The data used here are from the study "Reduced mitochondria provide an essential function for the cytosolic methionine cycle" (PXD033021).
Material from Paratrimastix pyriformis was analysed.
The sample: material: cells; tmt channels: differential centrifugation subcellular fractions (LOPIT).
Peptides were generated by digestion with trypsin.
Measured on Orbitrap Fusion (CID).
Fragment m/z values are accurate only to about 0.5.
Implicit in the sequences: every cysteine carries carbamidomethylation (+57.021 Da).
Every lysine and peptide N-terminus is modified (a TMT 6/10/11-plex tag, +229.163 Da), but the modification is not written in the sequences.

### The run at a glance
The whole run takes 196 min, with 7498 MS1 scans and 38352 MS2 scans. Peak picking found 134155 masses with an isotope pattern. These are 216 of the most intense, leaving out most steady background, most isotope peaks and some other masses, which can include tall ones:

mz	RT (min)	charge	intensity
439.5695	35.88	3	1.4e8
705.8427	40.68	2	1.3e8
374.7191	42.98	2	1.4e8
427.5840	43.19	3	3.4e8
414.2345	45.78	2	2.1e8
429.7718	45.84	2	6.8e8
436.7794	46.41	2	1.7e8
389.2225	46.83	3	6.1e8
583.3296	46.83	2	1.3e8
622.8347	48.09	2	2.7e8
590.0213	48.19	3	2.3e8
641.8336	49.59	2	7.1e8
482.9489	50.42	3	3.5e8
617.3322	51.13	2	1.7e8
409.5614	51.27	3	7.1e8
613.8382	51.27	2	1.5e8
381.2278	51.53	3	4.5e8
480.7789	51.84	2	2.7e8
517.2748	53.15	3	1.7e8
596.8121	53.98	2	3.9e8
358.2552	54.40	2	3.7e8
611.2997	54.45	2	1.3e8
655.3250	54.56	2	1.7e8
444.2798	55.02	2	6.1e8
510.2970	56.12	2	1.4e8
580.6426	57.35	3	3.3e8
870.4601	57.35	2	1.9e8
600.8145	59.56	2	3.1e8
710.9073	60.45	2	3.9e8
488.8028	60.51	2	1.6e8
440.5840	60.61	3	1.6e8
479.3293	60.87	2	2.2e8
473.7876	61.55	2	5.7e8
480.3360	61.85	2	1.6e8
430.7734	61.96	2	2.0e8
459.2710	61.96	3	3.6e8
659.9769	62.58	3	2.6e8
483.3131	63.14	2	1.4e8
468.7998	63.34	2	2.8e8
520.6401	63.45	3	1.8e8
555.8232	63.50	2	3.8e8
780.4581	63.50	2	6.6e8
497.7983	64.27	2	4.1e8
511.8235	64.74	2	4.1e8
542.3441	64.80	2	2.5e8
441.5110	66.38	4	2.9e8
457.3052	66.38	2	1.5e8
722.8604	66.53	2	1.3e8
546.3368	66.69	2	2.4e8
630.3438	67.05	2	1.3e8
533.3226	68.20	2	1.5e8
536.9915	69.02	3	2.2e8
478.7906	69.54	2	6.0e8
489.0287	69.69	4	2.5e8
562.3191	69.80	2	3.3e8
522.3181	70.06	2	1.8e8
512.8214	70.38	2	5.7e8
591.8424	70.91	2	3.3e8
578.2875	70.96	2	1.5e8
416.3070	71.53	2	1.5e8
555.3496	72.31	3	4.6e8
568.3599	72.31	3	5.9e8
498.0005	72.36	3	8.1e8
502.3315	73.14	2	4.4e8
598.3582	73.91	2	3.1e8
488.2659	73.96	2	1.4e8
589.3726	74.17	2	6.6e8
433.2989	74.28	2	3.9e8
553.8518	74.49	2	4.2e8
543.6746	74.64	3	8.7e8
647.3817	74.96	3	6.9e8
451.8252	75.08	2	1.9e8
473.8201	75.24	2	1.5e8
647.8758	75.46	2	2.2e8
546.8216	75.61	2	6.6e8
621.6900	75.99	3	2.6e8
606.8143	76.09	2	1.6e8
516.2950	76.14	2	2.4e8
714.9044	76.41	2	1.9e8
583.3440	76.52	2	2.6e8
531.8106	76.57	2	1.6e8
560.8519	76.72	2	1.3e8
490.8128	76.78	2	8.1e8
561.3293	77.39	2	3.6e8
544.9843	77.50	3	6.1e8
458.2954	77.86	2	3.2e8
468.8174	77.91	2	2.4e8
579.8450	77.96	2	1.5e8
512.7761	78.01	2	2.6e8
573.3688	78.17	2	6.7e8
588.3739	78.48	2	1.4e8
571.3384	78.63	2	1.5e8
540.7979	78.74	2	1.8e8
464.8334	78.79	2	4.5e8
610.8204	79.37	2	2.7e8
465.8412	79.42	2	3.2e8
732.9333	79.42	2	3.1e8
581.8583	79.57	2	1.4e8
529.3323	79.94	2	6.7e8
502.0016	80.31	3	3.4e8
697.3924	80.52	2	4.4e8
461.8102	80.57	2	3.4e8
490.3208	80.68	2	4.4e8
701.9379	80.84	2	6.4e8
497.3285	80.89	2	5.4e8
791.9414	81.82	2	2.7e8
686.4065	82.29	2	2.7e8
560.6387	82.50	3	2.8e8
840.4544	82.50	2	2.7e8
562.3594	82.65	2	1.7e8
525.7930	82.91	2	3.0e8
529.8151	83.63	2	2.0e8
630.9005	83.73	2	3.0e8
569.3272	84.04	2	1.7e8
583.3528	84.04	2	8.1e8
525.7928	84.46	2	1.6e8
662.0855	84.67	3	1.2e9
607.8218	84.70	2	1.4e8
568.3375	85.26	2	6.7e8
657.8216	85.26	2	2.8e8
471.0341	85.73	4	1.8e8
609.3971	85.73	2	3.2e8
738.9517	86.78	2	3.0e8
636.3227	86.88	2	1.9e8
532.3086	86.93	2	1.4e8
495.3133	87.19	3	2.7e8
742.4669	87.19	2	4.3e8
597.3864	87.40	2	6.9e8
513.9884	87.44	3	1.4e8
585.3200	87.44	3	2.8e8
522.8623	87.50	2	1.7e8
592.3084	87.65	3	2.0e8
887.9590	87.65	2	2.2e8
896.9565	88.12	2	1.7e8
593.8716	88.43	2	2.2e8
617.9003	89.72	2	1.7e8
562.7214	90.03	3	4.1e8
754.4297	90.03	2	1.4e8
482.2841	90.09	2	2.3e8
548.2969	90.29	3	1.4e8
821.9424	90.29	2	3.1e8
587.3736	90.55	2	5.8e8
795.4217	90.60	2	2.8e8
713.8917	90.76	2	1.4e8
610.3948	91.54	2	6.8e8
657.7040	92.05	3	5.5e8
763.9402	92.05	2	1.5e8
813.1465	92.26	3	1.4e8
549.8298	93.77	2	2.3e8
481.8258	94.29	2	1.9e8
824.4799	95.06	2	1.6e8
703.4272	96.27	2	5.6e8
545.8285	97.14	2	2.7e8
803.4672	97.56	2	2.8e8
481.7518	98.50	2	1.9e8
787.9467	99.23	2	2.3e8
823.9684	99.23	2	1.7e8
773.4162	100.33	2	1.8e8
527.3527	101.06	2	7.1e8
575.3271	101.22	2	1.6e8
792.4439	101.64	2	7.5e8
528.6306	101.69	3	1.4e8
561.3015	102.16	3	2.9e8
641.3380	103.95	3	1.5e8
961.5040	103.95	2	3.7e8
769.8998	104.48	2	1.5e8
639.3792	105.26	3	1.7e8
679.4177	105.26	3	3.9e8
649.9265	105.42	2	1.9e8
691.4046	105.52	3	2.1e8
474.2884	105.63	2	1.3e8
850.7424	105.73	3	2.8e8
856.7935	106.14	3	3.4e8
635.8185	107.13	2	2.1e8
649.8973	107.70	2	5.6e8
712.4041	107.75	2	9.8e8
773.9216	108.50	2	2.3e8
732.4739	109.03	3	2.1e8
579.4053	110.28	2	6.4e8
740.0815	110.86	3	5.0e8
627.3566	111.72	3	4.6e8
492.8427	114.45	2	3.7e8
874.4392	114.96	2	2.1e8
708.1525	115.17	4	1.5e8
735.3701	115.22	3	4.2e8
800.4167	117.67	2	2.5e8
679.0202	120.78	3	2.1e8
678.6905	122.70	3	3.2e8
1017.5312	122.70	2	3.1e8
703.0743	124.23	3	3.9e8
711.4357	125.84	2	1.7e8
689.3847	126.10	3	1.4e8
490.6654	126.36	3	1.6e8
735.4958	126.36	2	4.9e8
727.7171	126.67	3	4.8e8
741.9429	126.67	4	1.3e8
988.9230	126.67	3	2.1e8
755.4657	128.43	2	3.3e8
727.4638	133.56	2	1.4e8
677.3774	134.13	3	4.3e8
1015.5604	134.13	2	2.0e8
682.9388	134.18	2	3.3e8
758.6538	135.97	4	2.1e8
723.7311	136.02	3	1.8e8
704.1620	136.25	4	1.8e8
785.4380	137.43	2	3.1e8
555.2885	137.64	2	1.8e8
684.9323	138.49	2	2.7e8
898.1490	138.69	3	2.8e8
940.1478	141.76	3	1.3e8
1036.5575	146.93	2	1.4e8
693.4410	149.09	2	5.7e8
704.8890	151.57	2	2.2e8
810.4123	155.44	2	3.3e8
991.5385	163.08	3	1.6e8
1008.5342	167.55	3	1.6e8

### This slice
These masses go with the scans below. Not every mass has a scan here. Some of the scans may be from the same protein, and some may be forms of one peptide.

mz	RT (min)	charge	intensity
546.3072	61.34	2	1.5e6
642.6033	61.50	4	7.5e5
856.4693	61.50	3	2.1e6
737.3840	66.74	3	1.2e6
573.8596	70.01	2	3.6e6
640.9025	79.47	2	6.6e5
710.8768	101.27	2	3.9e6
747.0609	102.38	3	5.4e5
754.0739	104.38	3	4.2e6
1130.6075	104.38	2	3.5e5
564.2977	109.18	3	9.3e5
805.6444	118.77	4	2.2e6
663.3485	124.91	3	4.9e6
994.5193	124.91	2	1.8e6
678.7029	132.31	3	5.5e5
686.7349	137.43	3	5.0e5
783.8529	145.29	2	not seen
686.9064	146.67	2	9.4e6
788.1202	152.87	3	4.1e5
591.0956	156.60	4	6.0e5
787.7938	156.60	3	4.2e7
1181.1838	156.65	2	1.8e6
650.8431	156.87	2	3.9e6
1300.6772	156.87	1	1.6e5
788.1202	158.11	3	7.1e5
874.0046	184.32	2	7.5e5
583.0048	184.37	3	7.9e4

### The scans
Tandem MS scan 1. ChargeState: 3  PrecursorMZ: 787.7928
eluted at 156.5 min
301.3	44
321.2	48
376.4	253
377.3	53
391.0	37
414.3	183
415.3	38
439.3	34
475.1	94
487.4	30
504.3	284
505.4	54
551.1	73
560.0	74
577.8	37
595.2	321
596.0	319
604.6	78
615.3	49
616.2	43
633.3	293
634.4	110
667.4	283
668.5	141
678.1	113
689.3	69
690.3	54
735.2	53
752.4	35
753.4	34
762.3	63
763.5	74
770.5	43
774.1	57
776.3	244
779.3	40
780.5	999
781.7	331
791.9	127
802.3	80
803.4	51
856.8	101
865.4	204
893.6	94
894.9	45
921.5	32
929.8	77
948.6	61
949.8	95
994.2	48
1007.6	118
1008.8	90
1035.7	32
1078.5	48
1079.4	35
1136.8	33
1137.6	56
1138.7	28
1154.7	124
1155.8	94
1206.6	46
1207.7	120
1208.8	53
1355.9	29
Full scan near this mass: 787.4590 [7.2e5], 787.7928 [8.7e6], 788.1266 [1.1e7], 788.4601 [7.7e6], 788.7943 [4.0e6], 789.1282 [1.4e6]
Labelled peaks:
  301.3 b_1
  376.4 y_1
  377.3 y_1 M+1
  414.3 b_2
  415.3 b_2 M+1
  475.1 b_8(2+)
  487.4 y_2-NH3
  504.3 y_2
  505.4 y_2 M+1
  560.0 b_10-H2O(2+)
  595.2 b_11-H2O(2+)
  615.3 y_3-H2O
  633.3 y_3
  634.4 y_3 M+1
  667.4 b_5
  668.5 b_5 M+1
  678.1 b_12(2+)
  735.2 b_13(2+)
  780.5 y_4 or b_6
  865.4 b_15(2+)
  893.6 y_5
  948.6 b_8
  1007.6 y_6
  1008.8 y_6 M+1
  1035.7 b_9
  1136.8 b_10
  1137.6 y_7-NH3
  1138.7 y_7-NH3 M+1
  1154.7 y_7
  1155.8 y_7 M+1
  1207.7 b_11
  1208.8 b_11 M+1
Top hit: ALPGVIPASTAFNLFEQK (almost certain, 99%)
Protein: Citrate lyase alpha chain (PAPYR_9652, A0ABQ8U7X2)

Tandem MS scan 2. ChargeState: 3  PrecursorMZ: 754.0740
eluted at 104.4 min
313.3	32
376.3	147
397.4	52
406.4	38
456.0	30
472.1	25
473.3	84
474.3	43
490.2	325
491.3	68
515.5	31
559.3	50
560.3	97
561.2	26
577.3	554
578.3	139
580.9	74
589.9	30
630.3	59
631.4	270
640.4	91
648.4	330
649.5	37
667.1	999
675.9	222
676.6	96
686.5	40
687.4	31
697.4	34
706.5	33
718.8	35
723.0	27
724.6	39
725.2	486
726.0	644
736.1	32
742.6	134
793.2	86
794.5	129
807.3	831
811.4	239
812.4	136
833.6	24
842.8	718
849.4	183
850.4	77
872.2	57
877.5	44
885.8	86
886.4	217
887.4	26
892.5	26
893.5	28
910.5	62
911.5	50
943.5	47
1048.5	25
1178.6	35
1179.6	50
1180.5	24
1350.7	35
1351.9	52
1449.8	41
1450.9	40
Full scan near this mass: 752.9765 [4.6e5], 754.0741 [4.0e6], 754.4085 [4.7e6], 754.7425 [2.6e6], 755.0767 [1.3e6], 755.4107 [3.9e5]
Labelled peaks:
  376.3 y_1
  406.4 y_5(2+)
  473.3 y_2-NH3
  490.2 y_2
  559.3 y_3-H2O
  560.3 y_3-NH3
  561.2 y_3-NH3 M+1
  577.3 y_3
  578.3 y_3 M+1
  580.9 b_8-H2O(2+)
  589.9 b_8(2+)
  630.3 y_4-H2O
  631.4 b_9-H2O(2+) or y_4-NH3
  640.4 b_9(2+)
  648.4 y_4
  649.5 y_4 M+1
  667.1 b_10-H2O(2+)
  675.9 b_10(2+)
  686.5 b_4
  697.4 y_11-H2O(2+)
  706.5 y_11(2+)
  725.2 b_11(2+)
  807.3 b_12(2+)
  811.4 y_5
  812.4 y_5 M+1
  842.8 b_13(2+)
  849.4 b_5
  850.4 b_5 M+1
  886.4 b_14(2+)
  892.5 y_6-H2O
  893.5 y_6-NH3
  910.5 y_6
  1178.6 b_8
  1350.7 b_10
  1449.8 b_11
  1450.9 b_11 M+1
Top hit: LSQQYPTMTAVYASNK (almost certain, 99%)
Protein: ATP-dependent RNA helicase of the SFI superfamily (PAPYR_5363, A0ABQ8ULL2)

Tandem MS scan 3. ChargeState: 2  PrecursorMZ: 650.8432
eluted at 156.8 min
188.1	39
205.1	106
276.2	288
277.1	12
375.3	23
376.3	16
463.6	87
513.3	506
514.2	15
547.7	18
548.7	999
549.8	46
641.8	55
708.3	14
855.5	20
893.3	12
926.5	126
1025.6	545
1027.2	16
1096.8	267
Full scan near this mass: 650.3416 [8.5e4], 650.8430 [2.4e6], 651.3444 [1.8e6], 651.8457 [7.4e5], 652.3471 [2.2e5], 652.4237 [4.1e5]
Labelled peaks:
  188.1 y_1-NH3
  205.1 y_1
  276.2 y_2
  375.3 y_3
  641.8 precursor-H2O(2+)
  855.5 b_5
  926.5 b_6
  1025.6 b_7
  1096.8 b_8
Top hit: VTYDFAVAW (almost certain, 99%)
Protein: Citrate lyase alpha chain (PAPYR_9652, A0ABQ8U7X2)

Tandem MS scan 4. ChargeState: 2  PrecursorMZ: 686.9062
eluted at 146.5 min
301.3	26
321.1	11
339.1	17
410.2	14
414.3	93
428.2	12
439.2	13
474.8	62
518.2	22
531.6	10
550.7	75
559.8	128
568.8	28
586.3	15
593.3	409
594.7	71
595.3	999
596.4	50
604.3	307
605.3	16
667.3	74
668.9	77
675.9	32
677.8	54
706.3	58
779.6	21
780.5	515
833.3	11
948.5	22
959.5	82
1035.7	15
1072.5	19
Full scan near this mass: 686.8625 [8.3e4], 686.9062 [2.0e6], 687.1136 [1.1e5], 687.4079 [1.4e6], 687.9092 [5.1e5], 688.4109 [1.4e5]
Compared with scan 1, this peptide measures about 988.56 Da lighter. Recurring here: scan 1's b_1, b_2, b_5 and b_8.
Labelled peaks:
  301.3 b_1
  414.3 b_2
  593.3 y_6
  667.3 b_5
  677.8 precursor-H2O(2+)
  706.3 y_7
  780.5 b_6
  948.5 b_8
  959.5 y_10
Top hit: ALPGVIPASTAF (almost certain, 99%)
Protein: Citrate lyase alpha chain (PAPYR_9652, A0ABQ8U7X2)

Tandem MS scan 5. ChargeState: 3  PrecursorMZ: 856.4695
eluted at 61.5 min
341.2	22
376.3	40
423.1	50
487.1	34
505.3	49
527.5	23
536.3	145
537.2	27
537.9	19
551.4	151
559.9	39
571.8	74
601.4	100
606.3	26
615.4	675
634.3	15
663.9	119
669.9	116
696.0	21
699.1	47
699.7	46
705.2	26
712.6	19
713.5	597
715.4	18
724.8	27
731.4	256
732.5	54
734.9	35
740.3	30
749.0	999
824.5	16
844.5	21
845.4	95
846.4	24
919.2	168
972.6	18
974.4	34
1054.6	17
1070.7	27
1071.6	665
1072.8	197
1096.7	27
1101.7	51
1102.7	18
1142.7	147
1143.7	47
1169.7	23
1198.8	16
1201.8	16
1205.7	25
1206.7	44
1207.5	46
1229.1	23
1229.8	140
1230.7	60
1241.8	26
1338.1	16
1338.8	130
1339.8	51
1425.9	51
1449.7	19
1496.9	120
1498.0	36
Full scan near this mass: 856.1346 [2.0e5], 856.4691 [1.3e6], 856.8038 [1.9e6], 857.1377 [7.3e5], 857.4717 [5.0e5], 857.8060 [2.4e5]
Labelled peaks:
  376.3 y_1
  505.3 y_2
  536.3 y_7(2+)
  551.4 b_5(2+)
  571.8 y_8(2+)
  615.4 b_6(2+)
  663.9 b_7(2+)
  669.9 y_10(2+)
  713.5 b_8(2+)
  731.4 y_4
  732.5 y_4 M+1
  749.0 b_9(2+)
  844.5 b_3
  845.4 y_5
  846.4 y_5 M+1
  919.2 b_12(2+)
  974.4 y_6
  1071.6 y_7
  1072.8 y_7 M+1
  1096.7 b_15(2+)
  1101.7 b_5
  1102.7 b_5 M+1
  1142.7 y_8
  1143.7 y_8 M+1
  1229.8 b_6
  1230.7 b_6 M+1
  1241.8 y_9
  1338.8 y_10
  1339.8 y_10 M+1
  1425.9 b_8
  1496.9 b_9
  1498.0 b_9 M+1
Top hit: KQEQEQPVAPENPEEK (almost certain, 99%)
Protein: Brix domain (PAPYR_10526, A0ABQ8U9Y7)

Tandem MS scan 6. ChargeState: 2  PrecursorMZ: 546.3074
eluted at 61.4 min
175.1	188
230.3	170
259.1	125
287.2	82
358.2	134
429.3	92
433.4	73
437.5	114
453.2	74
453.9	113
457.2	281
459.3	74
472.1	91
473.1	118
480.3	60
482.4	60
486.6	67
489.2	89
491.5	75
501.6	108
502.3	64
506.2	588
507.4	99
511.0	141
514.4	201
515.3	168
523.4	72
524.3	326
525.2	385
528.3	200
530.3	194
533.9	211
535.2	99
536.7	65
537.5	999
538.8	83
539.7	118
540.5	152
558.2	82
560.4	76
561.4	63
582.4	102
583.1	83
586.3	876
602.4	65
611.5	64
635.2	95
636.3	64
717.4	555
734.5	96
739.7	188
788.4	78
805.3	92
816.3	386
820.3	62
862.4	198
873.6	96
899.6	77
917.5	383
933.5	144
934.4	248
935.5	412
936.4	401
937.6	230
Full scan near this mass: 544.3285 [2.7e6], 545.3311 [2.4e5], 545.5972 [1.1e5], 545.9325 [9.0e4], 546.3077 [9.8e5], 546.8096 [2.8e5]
Labelled peaks:
  175.1 y_1
  259.1 y_2-NH3 or a_1
  287.2 b_1
  358.2 b_2
  429.3 a_3
  457.2 b_3
  489.2 y_4-NH3
  506.2 y_4
  507.4 y_4 M+1
  537.5 precursor-H2O(2+)
  586.3 b_4
  635.2 y_5
  717.4 b_5
  734.5 y_6
  805.3 y_7
  816.3 b_6
  899.6 b_7-H2O
  917.5 b_7
Top hit: GAVEMVTR (almost certain, 99%)
Protein: Protein kinase domain-containing protein (PAPYR_2555, A0ABQ8URF8)

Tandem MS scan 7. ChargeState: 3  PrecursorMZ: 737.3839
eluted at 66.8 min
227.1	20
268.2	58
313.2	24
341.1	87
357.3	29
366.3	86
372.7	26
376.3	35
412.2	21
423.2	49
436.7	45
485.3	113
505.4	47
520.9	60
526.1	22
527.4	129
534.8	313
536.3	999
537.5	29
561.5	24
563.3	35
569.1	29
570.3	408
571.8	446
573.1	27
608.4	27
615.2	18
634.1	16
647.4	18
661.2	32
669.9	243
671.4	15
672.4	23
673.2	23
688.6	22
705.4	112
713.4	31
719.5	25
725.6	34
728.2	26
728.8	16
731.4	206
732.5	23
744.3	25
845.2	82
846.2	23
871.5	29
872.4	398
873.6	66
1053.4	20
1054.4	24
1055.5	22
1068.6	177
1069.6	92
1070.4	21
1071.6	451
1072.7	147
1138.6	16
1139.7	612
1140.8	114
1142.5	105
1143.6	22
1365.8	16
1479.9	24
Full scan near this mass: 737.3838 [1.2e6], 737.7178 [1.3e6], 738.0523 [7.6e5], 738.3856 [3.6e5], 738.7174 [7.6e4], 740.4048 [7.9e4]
Relative to scan 5, this peptide measures about 357.26 Da lighter. Shared peaks include scan 5's y_1, y_2, y_4, y_7, y_7(2+), y_8, y_8(2+) and y_10(2+). Moved by the same mass, divided by the ion's charge: scan 5's b_5 to 744.3 (b_4 here), b_6 to 872.4 (b_5 here), b_7(2+) to 485.3 (b_6(2+) here), b_8 to 1068.6 (b_7 here), b_8(2+) to 534.8 (b_7(2+) here).
Labelled peaks:
  366.3 y_4(2+)
  376.3 y_1
  423.2 y_5(2+)
  485.3 b_6(2+)
  505.4 y_2
  527.4 y_7-H2O(2+)
  534.8 b_7(2+)
  536.3 y_7(2+)
  561.5 b_8-H2O(2+)
  570.3 b_8(2+)
  571.8 y_8(2+)
  669.9 y_10(2+)
  713.4 y_4-H2O
  731.4 y_4
  732.5 y_4 M+1
  744.3 b_4
  872.4 b_5
  873.6 b_5 M+1
  1068.6 b_7
  1069.6 b_7 M+1
  1071.6 y_7
  1072.7 y_7 M+1
  1139.7 b_8
  1140.8 b_8 M+1
  1142.5 y_8
  1143.6 y_8 M+1
  1365.8 b_10
  1479.9 b_11
Top hit: QEQEQPVAPENPEEK (almost certain, 99%)
Protein: Brix domain (PAPYR_10526, A0ABQ8U9Y7)

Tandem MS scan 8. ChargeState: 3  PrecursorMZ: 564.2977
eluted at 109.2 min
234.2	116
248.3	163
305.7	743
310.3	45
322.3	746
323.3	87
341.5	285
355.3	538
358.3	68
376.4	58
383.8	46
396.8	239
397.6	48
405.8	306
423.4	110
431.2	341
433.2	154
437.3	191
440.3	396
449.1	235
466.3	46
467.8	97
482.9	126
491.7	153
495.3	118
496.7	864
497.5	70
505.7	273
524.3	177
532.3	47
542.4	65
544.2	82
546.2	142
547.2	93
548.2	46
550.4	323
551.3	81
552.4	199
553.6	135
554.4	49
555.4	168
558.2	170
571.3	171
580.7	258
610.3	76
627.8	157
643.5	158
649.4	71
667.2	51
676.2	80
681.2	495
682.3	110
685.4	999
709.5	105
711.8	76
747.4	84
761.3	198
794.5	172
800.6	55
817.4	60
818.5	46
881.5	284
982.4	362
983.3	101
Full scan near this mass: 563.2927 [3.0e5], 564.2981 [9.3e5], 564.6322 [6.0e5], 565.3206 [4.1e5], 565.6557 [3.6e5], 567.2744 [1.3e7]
Labelled peaks:
  248.3 b_3(2+)
  305.7 b_4(2+)
  322.3 y_2
  341.5 y_5(2+)
  355.3 b_5(2+)
  358.3 b_2
  396.8 b_6-H2O(2+)
  405.8 b_6(2+)
  437.3 y_3
  440.3 b_7-H2O(2+)
  449.1 b_7(2+)
  491.7 y_8(2+)
  495.3 b_3
  505.7 b_8(2+)
  550.4 y_4
  551.3 y_4 M+1
  571.3 b_9(2+)
  610.3 b_4
  627.8 b_10(2+)
  681.2 y_5
  682.3 y_5 M+1
  685.4 b_11(2+)
  709.5 b_5
  794.5 y_6
  881.5 y_7
  982.4 y_8
  983.3 y_8 M+1
Top hit: AGHDVTSLMLDFR (almost certain, 99%)
Protein: Brix domain (PAPYR_10526, A0ABQ8U9Y7)

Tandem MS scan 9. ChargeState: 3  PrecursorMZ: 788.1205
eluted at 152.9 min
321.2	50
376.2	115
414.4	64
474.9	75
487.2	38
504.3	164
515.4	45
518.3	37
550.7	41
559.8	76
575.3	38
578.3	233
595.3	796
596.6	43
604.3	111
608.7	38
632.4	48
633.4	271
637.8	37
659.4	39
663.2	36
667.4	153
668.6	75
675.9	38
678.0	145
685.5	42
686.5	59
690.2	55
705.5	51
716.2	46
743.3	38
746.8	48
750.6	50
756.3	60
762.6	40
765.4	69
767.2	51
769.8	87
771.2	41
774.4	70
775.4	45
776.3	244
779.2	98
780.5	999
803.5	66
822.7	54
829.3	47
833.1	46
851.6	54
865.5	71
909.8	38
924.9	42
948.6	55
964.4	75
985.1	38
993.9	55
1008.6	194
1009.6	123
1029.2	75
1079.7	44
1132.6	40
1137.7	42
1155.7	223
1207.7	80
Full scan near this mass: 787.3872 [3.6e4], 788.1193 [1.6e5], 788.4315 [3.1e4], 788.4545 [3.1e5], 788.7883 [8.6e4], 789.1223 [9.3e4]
Compared with scan 1, the neutral mass is about 0.98 Da heavier. Shared peaks include scan 1's b_5, b_8, b_11, b_12(2+), b_15(2+), y_1, y_2 and y_3.
Labelled peaks:
  376.2 y_1
  414.4 b_2
  504.3 y_2
  518.3 b_9(2+)
  578.3 y_7(2+)
  595.3 b_11-H2O(2+)
  604.3 b_11(2+)
  633.4 y_3
  667.4 b_5
  668.6 b_5 M+1
  678.0 b_12(2+)
  780.5 b_6 or y_4
  865.5 b_15(2+)
  948.6 b_8
  1008.6 y_6
  1009.6 y_6 M+1
  1137.7 y_7-H2O
  1155.7 y_7
  1207.7 b_11
Top hit: ALPGVIPASTAFN[+0.9840]LFEQK (highly likely, 95%)
Protein: Citrate lyase alpha chain (PAPYR_9652, A0ABQ8U7X2)

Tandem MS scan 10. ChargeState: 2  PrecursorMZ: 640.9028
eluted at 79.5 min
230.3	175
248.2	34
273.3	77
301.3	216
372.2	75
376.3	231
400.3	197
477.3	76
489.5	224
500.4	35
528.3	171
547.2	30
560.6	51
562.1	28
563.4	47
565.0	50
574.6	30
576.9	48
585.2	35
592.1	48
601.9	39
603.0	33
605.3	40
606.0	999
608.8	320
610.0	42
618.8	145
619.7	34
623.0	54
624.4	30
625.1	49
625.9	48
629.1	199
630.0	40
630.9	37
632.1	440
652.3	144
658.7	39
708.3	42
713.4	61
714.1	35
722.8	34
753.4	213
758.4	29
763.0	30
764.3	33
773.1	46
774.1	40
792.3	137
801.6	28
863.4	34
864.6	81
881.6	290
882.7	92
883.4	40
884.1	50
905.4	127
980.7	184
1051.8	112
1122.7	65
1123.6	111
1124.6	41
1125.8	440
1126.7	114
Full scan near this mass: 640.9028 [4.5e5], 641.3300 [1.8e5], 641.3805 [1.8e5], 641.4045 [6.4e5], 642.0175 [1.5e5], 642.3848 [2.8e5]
Labelled peaks:
  273.3 a_1
  301.3 b_1
  372.2 a_2
  376.3 y_1
  400.3 b_2
  489.5 y_2
  500.4 a_3
  528.3 b_3
  629.1 b_4
  630.0 b_4 M+1
  632.1 precursor-H2O(2+)
  652.3 y_3
  753.4 y_4
  792.3 b_5
  864.6 y_5-NH3
  881.6 y_5
  882.7 y_5 M+1
  905.4 b_6
  980.7 y_6
Top hit: AVQTYLK (almost certain, 99%)
Protein: Citrate lyase alpha chain (PAPYR_9652, A0ABQ8U7X2)

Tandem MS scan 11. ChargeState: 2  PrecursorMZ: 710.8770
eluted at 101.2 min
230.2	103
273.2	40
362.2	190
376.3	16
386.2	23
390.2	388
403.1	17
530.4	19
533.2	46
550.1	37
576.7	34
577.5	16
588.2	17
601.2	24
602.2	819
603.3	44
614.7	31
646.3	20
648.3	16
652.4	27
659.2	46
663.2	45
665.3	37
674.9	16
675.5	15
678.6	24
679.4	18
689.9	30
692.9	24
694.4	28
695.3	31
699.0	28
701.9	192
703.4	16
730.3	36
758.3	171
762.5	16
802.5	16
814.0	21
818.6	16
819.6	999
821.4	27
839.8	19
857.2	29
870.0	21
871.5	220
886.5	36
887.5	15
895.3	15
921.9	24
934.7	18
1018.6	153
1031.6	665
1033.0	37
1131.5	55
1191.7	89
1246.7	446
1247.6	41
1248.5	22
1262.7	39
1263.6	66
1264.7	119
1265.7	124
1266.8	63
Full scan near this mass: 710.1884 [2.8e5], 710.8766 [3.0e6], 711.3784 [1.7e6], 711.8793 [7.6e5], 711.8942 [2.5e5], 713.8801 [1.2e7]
Labelled peaks:
  273.2 y_2-NH3
  362.2 a_1
  386.2 y_3-NH3
  390.2 b_1
  533.2 y_4-NH3
  550.1 y_4
  602.2 b_3
  603.3 b_3 M+1
  659.2 b_4
  701.9 precursor-H2O(2+)
  730.3 a_5
  758.3 b_5
  819.6 y_7
  871.5 b_6
  1018.6 b_7
  1031.6 y_9
  1131.5 b_8
  1246.7 b_9
  1247.6 b_9 M+1
Top hit: CPDGVIFIDR (almost certain, 99%)
Protein: K+ channel tetramerization subfamily protein (PAPYR_6096, A0ABQ8ULB0)

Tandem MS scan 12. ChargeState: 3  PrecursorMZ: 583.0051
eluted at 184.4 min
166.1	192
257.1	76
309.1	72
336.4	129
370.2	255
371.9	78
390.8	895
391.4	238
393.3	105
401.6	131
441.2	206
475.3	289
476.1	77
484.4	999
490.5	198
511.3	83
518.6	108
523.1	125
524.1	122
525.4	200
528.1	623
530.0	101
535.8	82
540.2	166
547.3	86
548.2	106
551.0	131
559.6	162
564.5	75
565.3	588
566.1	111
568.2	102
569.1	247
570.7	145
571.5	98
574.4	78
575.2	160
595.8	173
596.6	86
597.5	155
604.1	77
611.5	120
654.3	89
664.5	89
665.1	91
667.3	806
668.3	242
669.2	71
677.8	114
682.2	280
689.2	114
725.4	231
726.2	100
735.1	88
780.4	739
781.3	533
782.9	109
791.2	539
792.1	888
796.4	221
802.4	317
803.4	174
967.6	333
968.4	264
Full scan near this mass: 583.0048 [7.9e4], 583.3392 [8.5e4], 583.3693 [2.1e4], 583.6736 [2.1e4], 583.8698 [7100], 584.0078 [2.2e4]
Relative to scan 4, the neutral mass is about 374.20 Da heavier. The peaks in common include that scan's b_5 and b_6. Shifted by that mass: scan 4's y_6 to 967.6 (y_9 here).
Labelled peaks:
  166.1 y_1
  393.3 y_3
  511.3 b_3
  518.6 b_9(2+)
  540.2 y_4
  568.2 b_4
  569.1 b_10(2+)
  604.1 b_11(2+)
  667.3 b_5
  668.3 b_5 M+1
  677.8 b_12(2+)
  735.1 b_13(2+)
  780.4 b_6
  791.2 b_14(2+)
  967.6 y_9
Top hit: ALPGVIPASTAFNLF (almost certain, 99%)
Protein: Citrate lyase alpha chain (PAPYR_9652, A0ABQ8U7X2)

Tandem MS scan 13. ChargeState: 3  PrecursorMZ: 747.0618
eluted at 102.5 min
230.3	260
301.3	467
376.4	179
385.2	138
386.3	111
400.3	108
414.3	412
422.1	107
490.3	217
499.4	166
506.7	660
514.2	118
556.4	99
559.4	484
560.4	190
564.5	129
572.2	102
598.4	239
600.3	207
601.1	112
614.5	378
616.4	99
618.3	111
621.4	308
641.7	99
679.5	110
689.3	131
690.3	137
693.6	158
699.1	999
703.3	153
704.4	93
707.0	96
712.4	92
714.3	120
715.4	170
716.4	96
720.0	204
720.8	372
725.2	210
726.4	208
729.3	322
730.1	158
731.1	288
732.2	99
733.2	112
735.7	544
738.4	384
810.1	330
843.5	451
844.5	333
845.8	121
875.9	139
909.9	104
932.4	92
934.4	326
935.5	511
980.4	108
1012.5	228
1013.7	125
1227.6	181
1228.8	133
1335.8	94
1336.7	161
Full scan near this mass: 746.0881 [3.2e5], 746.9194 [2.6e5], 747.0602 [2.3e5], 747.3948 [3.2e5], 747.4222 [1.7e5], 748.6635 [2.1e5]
Labelled peaks:
  376.4 y_1
  490.3 y_2
  506.7 b_7(2+) or y_6(2+)
  564.5 y_7(2+)
  614.5 b_9(2+)
  621.4 y_3
  699.1 y_10(2+)
  712.4 b_4-H2O
  810.1 b_12(2+)
  843.5 b_5
  932.4 b_14(2+)
  1012.5 y_6
  1013.7 y_6 M+1
  1227.6 b_9
  1228.8 b_9 M+1
Top hit: SHLYIPATDPYMMNK (almost certain, 99%)
Protein: Citrate lyase alpha chain (PAPYR_9652, A0ABQ8U7X2)

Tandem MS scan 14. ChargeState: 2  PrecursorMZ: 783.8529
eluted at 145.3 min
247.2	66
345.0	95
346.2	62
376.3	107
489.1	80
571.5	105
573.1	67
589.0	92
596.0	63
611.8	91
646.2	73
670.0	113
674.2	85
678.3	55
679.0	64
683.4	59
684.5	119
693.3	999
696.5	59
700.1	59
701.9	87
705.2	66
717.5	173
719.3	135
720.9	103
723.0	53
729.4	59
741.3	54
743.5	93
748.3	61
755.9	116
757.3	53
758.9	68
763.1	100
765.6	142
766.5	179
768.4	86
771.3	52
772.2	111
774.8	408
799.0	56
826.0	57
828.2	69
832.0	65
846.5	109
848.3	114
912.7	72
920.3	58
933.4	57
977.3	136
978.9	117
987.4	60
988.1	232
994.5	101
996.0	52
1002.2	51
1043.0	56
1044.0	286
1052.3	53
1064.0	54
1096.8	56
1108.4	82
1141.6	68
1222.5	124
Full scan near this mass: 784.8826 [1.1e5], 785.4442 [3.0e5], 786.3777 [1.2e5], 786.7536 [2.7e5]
Labelled peaks:
  345.0 y_2
  573.1 y_4-NH3
  719.3 b_4
  774.8 precursor-H2O(2+)
  848.3 b_5 or y_6
  977.3 b_6
  1108.4 y_8 or b_7
  1222.5 b_8
Top hit: NDFLEEMNYY (more likely than not, 65%)
Protein: K+ channel tetramerization subfamily protein (PAPYR_6096, A0ABQ8ULB0), if the peptide is right

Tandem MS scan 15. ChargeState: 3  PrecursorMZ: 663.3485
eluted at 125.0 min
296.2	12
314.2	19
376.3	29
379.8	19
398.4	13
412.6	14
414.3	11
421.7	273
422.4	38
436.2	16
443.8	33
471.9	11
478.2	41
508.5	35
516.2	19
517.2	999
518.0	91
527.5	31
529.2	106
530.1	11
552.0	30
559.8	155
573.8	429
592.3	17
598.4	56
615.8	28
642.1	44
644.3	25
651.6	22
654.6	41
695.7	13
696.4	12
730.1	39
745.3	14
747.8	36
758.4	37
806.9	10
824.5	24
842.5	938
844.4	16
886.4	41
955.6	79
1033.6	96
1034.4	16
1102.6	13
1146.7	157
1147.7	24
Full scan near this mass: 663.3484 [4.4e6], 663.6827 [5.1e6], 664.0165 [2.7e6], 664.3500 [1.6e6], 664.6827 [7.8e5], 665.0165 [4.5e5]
Labelled peaks:
  421.7 y_7(2+)
  478.2 y_8(2+)
  508.5 b_7-H2O(2+)
  517.2 b_7(2+)
  527.5 b_3
  529.2 y_4
  530.1 y_4 M+1
  552.0 y_9(2+)
  573.8 b_8(2+)
  598.4 b_4
  615.8 y_10(2+)
  644.3 y_5
  758.4 b_5
  824.5 y_7-H2O
  842.5 y_7
  886.4 b_6
  955.6 y_8
  1033.6 b_7
  1034.4 b_7 M+1
  1102.6 y_9
  1146.7 b_8
  1147.7 b_8 M+1
Top hit: LALACQM[+15.9949]IPTDPWAR (almost certain, 99%)
Protein: Citrate lyase alpha chain (PAPYR_9652, A0ABQ8U7X2)

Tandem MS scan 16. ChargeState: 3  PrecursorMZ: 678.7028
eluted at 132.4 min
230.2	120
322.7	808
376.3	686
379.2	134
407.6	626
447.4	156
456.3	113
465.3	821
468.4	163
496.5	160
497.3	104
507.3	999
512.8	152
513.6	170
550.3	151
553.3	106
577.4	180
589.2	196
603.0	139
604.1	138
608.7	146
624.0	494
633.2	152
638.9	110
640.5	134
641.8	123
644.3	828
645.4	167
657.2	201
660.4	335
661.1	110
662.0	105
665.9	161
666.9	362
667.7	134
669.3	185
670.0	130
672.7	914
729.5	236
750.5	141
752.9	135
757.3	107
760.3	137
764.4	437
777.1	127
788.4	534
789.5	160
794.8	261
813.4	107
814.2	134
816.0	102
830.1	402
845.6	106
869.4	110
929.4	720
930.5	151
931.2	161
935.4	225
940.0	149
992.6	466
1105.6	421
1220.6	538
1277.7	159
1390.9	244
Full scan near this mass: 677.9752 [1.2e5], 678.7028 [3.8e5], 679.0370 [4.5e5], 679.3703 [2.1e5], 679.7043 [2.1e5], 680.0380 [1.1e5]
Labelled peaks:
  322.7 y_3(2+)
  376.3 y_1
  379.2 y_4(2+)
  465.3 y_6(2+)
  468.4 b_6(2+)
  507.3 y_2
  550.3 y_8(2+)
  553.3 b_8(2+)
  589.2 b_3
  624.0 y_9(2+)
  644.3 y_3
  645.4 y_3 M+1
  660.4 b_4
  672.7 precursor-H2O(3+)
  764.4 b_12(2+)
  788.4 b_5
  789.5 b_5 M+1
  830.1 b_13(2+)
  845.6 y_13(2+)
  929.4 y_6
  930.5 y_6 M+1
  935.4 b_6
  992.6 b_7
  1105.6 b_8
  1220.6 b_9
  1277.7 b_10
Top hit: DMLAQFGLN[+0.9840]GIHMK (almost certain, 99%)
Protein: Citrate lyase alpha chain (PAPYR_9652, A0ABQ8U7X2)

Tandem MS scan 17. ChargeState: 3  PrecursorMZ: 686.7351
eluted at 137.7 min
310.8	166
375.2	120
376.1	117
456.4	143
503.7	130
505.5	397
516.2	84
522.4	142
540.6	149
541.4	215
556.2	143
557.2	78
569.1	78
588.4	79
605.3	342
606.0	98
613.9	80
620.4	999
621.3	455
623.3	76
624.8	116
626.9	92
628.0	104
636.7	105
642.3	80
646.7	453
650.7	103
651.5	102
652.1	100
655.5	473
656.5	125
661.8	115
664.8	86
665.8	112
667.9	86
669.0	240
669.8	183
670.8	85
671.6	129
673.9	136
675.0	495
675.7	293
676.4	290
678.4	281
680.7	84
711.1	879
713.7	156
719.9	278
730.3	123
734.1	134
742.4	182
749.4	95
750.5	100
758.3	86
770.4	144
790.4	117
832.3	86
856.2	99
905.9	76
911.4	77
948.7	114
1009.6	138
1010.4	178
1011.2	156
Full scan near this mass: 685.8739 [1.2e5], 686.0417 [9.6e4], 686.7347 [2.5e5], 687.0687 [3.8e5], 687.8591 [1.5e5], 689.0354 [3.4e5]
Labelled peaks:
  456.4 b_2
  505.5 b_7(2+)
  605.3 b_9(2+)
  620.4 y_3
  621.3 y_3 M+1
  623.3 y_9-H2O(2+)
  646.7 b_10-H2O(2+)
  655.5 b_10(2+)
  711.1 b_11-H2O(2+)
  719.9 b_11(2+)
  749.4 y_4
  1009.6 b_7
Top hit: LLLPEDVAQTEPFK (more likely than not, 75%)
Protein: Protein kinase domain-containing protein (PAPYR_2555, A0ABQ8URF8), if the peptide is right

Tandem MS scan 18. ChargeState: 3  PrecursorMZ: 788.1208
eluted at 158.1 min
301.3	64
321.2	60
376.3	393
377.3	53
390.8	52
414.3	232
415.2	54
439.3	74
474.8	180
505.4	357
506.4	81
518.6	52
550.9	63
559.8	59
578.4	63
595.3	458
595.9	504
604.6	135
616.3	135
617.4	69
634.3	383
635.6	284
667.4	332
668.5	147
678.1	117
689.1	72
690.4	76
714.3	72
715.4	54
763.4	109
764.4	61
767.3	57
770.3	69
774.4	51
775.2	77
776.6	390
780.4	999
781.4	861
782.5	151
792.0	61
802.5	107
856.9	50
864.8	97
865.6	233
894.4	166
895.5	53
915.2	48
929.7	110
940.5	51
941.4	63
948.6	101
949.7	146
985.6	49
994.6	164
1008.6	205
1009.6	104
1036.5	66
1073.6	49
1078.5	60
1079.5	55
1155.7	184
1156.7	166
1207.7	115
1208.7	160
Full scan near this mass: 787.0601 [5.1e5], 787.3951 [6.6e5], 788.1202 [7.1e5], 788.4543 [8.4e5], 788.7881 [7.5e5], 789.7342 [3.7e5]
The same precursor as scan 9, but 5 min later. A modification may sit on another residue here, which would move the fragments between the two sites. The peaks in common include that scan's b_8, b_11, b_11(2+), b_12(2+), y_1, y_6, y_7 and y_7(2+).
Labelled peaks:
  301.3 b_1
  376.3 y_1
  377.3 y_1 M+1
  414.3 b_2
  415.2 b_2 M+1
  474.8 b_8(2+)
  505.4 y_2
  506.4 y_2 M+1
  559.8 b_10-H2O(2+)
  578.4 y_7(2+)
  595.3 b_11-H2O(2+)
  604.6 b_11(2+)
  616.3 y_3-H2O
  634.3 y_3
  667.4 b_5
  668.5 b_5 M+1
  678.1 b_12(2+)
  763.4 y_4-H2O
  780.4 b_6
  781.4 y_4
  782.5 y_4 M+1
  894.4 y_5
  895.5 y_5 M+1
  929.7 b_16(2+)
  948.6 b_8
  1008.6 y_6
  1009.6 y_6 M+1
  1155.7 y_7
  1156.7 y_7 M+1
  1207.7 b_11
  1208.7 y_8-H2O
Top hit: ALPGVIPASTAFNLFEQ[+0.9840]K (almost certain, 99%)
Protein: Citrate lyase alpha chain (PAPYR_9652, A0ABQ8U7X2)

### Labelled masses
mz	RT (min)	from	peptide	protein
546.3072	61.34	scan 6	GAVEMVTR	Protein kinase domain-containing protein (A0ABQ8URF8)
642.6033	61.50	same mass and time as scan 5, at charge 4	KQEQEQPVAPENPEEK	Brix domain (A0ABQ8U9Y7)
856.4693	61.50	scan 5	KQEQEQPVAPENPEEK	Brix domain (A0ABQ8U9Y7)
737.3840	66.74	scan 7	QEQEQPVAPENPEEK	Brix domain (A0ABQ8U9Y7)
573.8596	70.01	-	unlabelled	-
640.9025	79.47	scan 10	AVQTYLK	Citrate lyase alpha chain (A0ABQ8U7X2)
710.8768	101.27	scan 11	CPDGVIFIDR	K+ channel tetramerization subfamily protein (A0ABQ8ULB0)
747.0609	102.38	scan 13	SHLYIPATDPYMMNK	Citrate lyase alpha chain (A0ABQ8U7X2)
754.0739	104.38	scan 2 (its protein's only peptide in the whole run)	LSQQYPTMTAVYASNK	ATP-dependent RNA helicase of the SFI superfamily (A0ABQ8ULL2) (rests on one peptide)
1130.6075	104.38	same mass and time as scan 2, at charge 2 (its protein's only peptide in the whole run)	LSQQYPTMTAVYASNK	ATP-dependent RNA helicase of the SFI superfamily (A0ABQ8ULL2) (rests on one peptide)
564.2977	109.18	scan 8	AGHDVTSLMLDFR	Brix domain (A0ABQ8U9Y7)
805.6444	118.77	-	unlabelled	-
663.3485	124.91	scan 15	LALACQM[+15.9949]IPTDPWAR	Citrate lyase alpha chain (A0ABQ8U7X2)
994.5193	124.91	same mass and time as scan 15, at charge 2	LALACQM[+15.9949]IPTDPWAR	Citrate lyase alpha chain (A0ABQ8U7X2)
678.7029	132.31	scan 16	DMLAQFGLN[+0.9840]GIHMK	Citrate lyase alpha chain (A0ABQ8U7X2)
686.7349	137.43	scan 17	LLLPEDVAQTEPFK (uncertain)	Protein kinase domain-containing protein (A0ABQ8URF8), if the peptide is right
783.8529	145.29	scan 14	NDFLEEMNYY (uncertain)	K+ channel tetramerization subfamily protein (A0ABQ8ULB0), if the peptide is right
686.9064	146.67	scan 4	ALPGVIPASTAF	Citrate lyase alpha chain (A0ABQ8U7X2)
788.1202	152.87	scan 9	ALPGVIPASTAFN[+0.9840]LFEQK	Citrate lyase alpha chain (A0ABQ8U7X2)
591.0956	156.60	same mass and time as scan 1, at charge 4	ALPGVIPASTAFNLFEQK	Citrate lyase alpha chain (A0ABQ8U7X2)
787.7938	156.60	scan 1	ALPGVIPASTAFNLFEQK	Citrate lyase alpha chain (A0ABQ8U7X2)
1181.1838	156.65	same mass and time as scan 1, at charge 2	ALPGVIPASTAFNLFEQK	Citrate lyase alpha chain (A0ABQ8U7X2)
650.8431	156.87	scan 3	VTYDFAVAW	Citrate lyase alpha chain (A0ABQ8U7X2)
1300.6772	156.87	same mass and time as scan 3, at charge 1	VTYDFAVAW	Citrate lyase alpha chain (A0ABQ8U7X2)
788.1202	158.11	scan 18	ALPGVIPASTAFNLFEQ[+0.9840]K	Citrate lyase alpha chain (A0ABQ8U7X2)
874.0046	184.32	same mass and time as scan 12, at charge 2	ALPGVIPASTAFNLF	Citrate lyase alpha chain (A0ABQ8U7X2)
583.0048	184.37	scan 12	ALPGVIPASTAFNLF	Citrate lyase alpha chain (A0ABQ8U7X2)

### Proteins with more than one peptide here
- Scans 1, 3, 4, 9, 10, 12, 13, 15, 16 and 18: 8 peptides of Citrate lyase alpha chain (PAPYR_9652, A0ABQ8U7X2). These scans cover residues 637-659, 672-689, 703-717, 942-948 and 982-996 of its 1005 residues.
- Scans 5, 7 and 8: 3 peptides of Brix domain (PAPYR_10526, A0ABQ8U9Y7). These scans cover residues 8-23 and 36-48 of its 232 residues.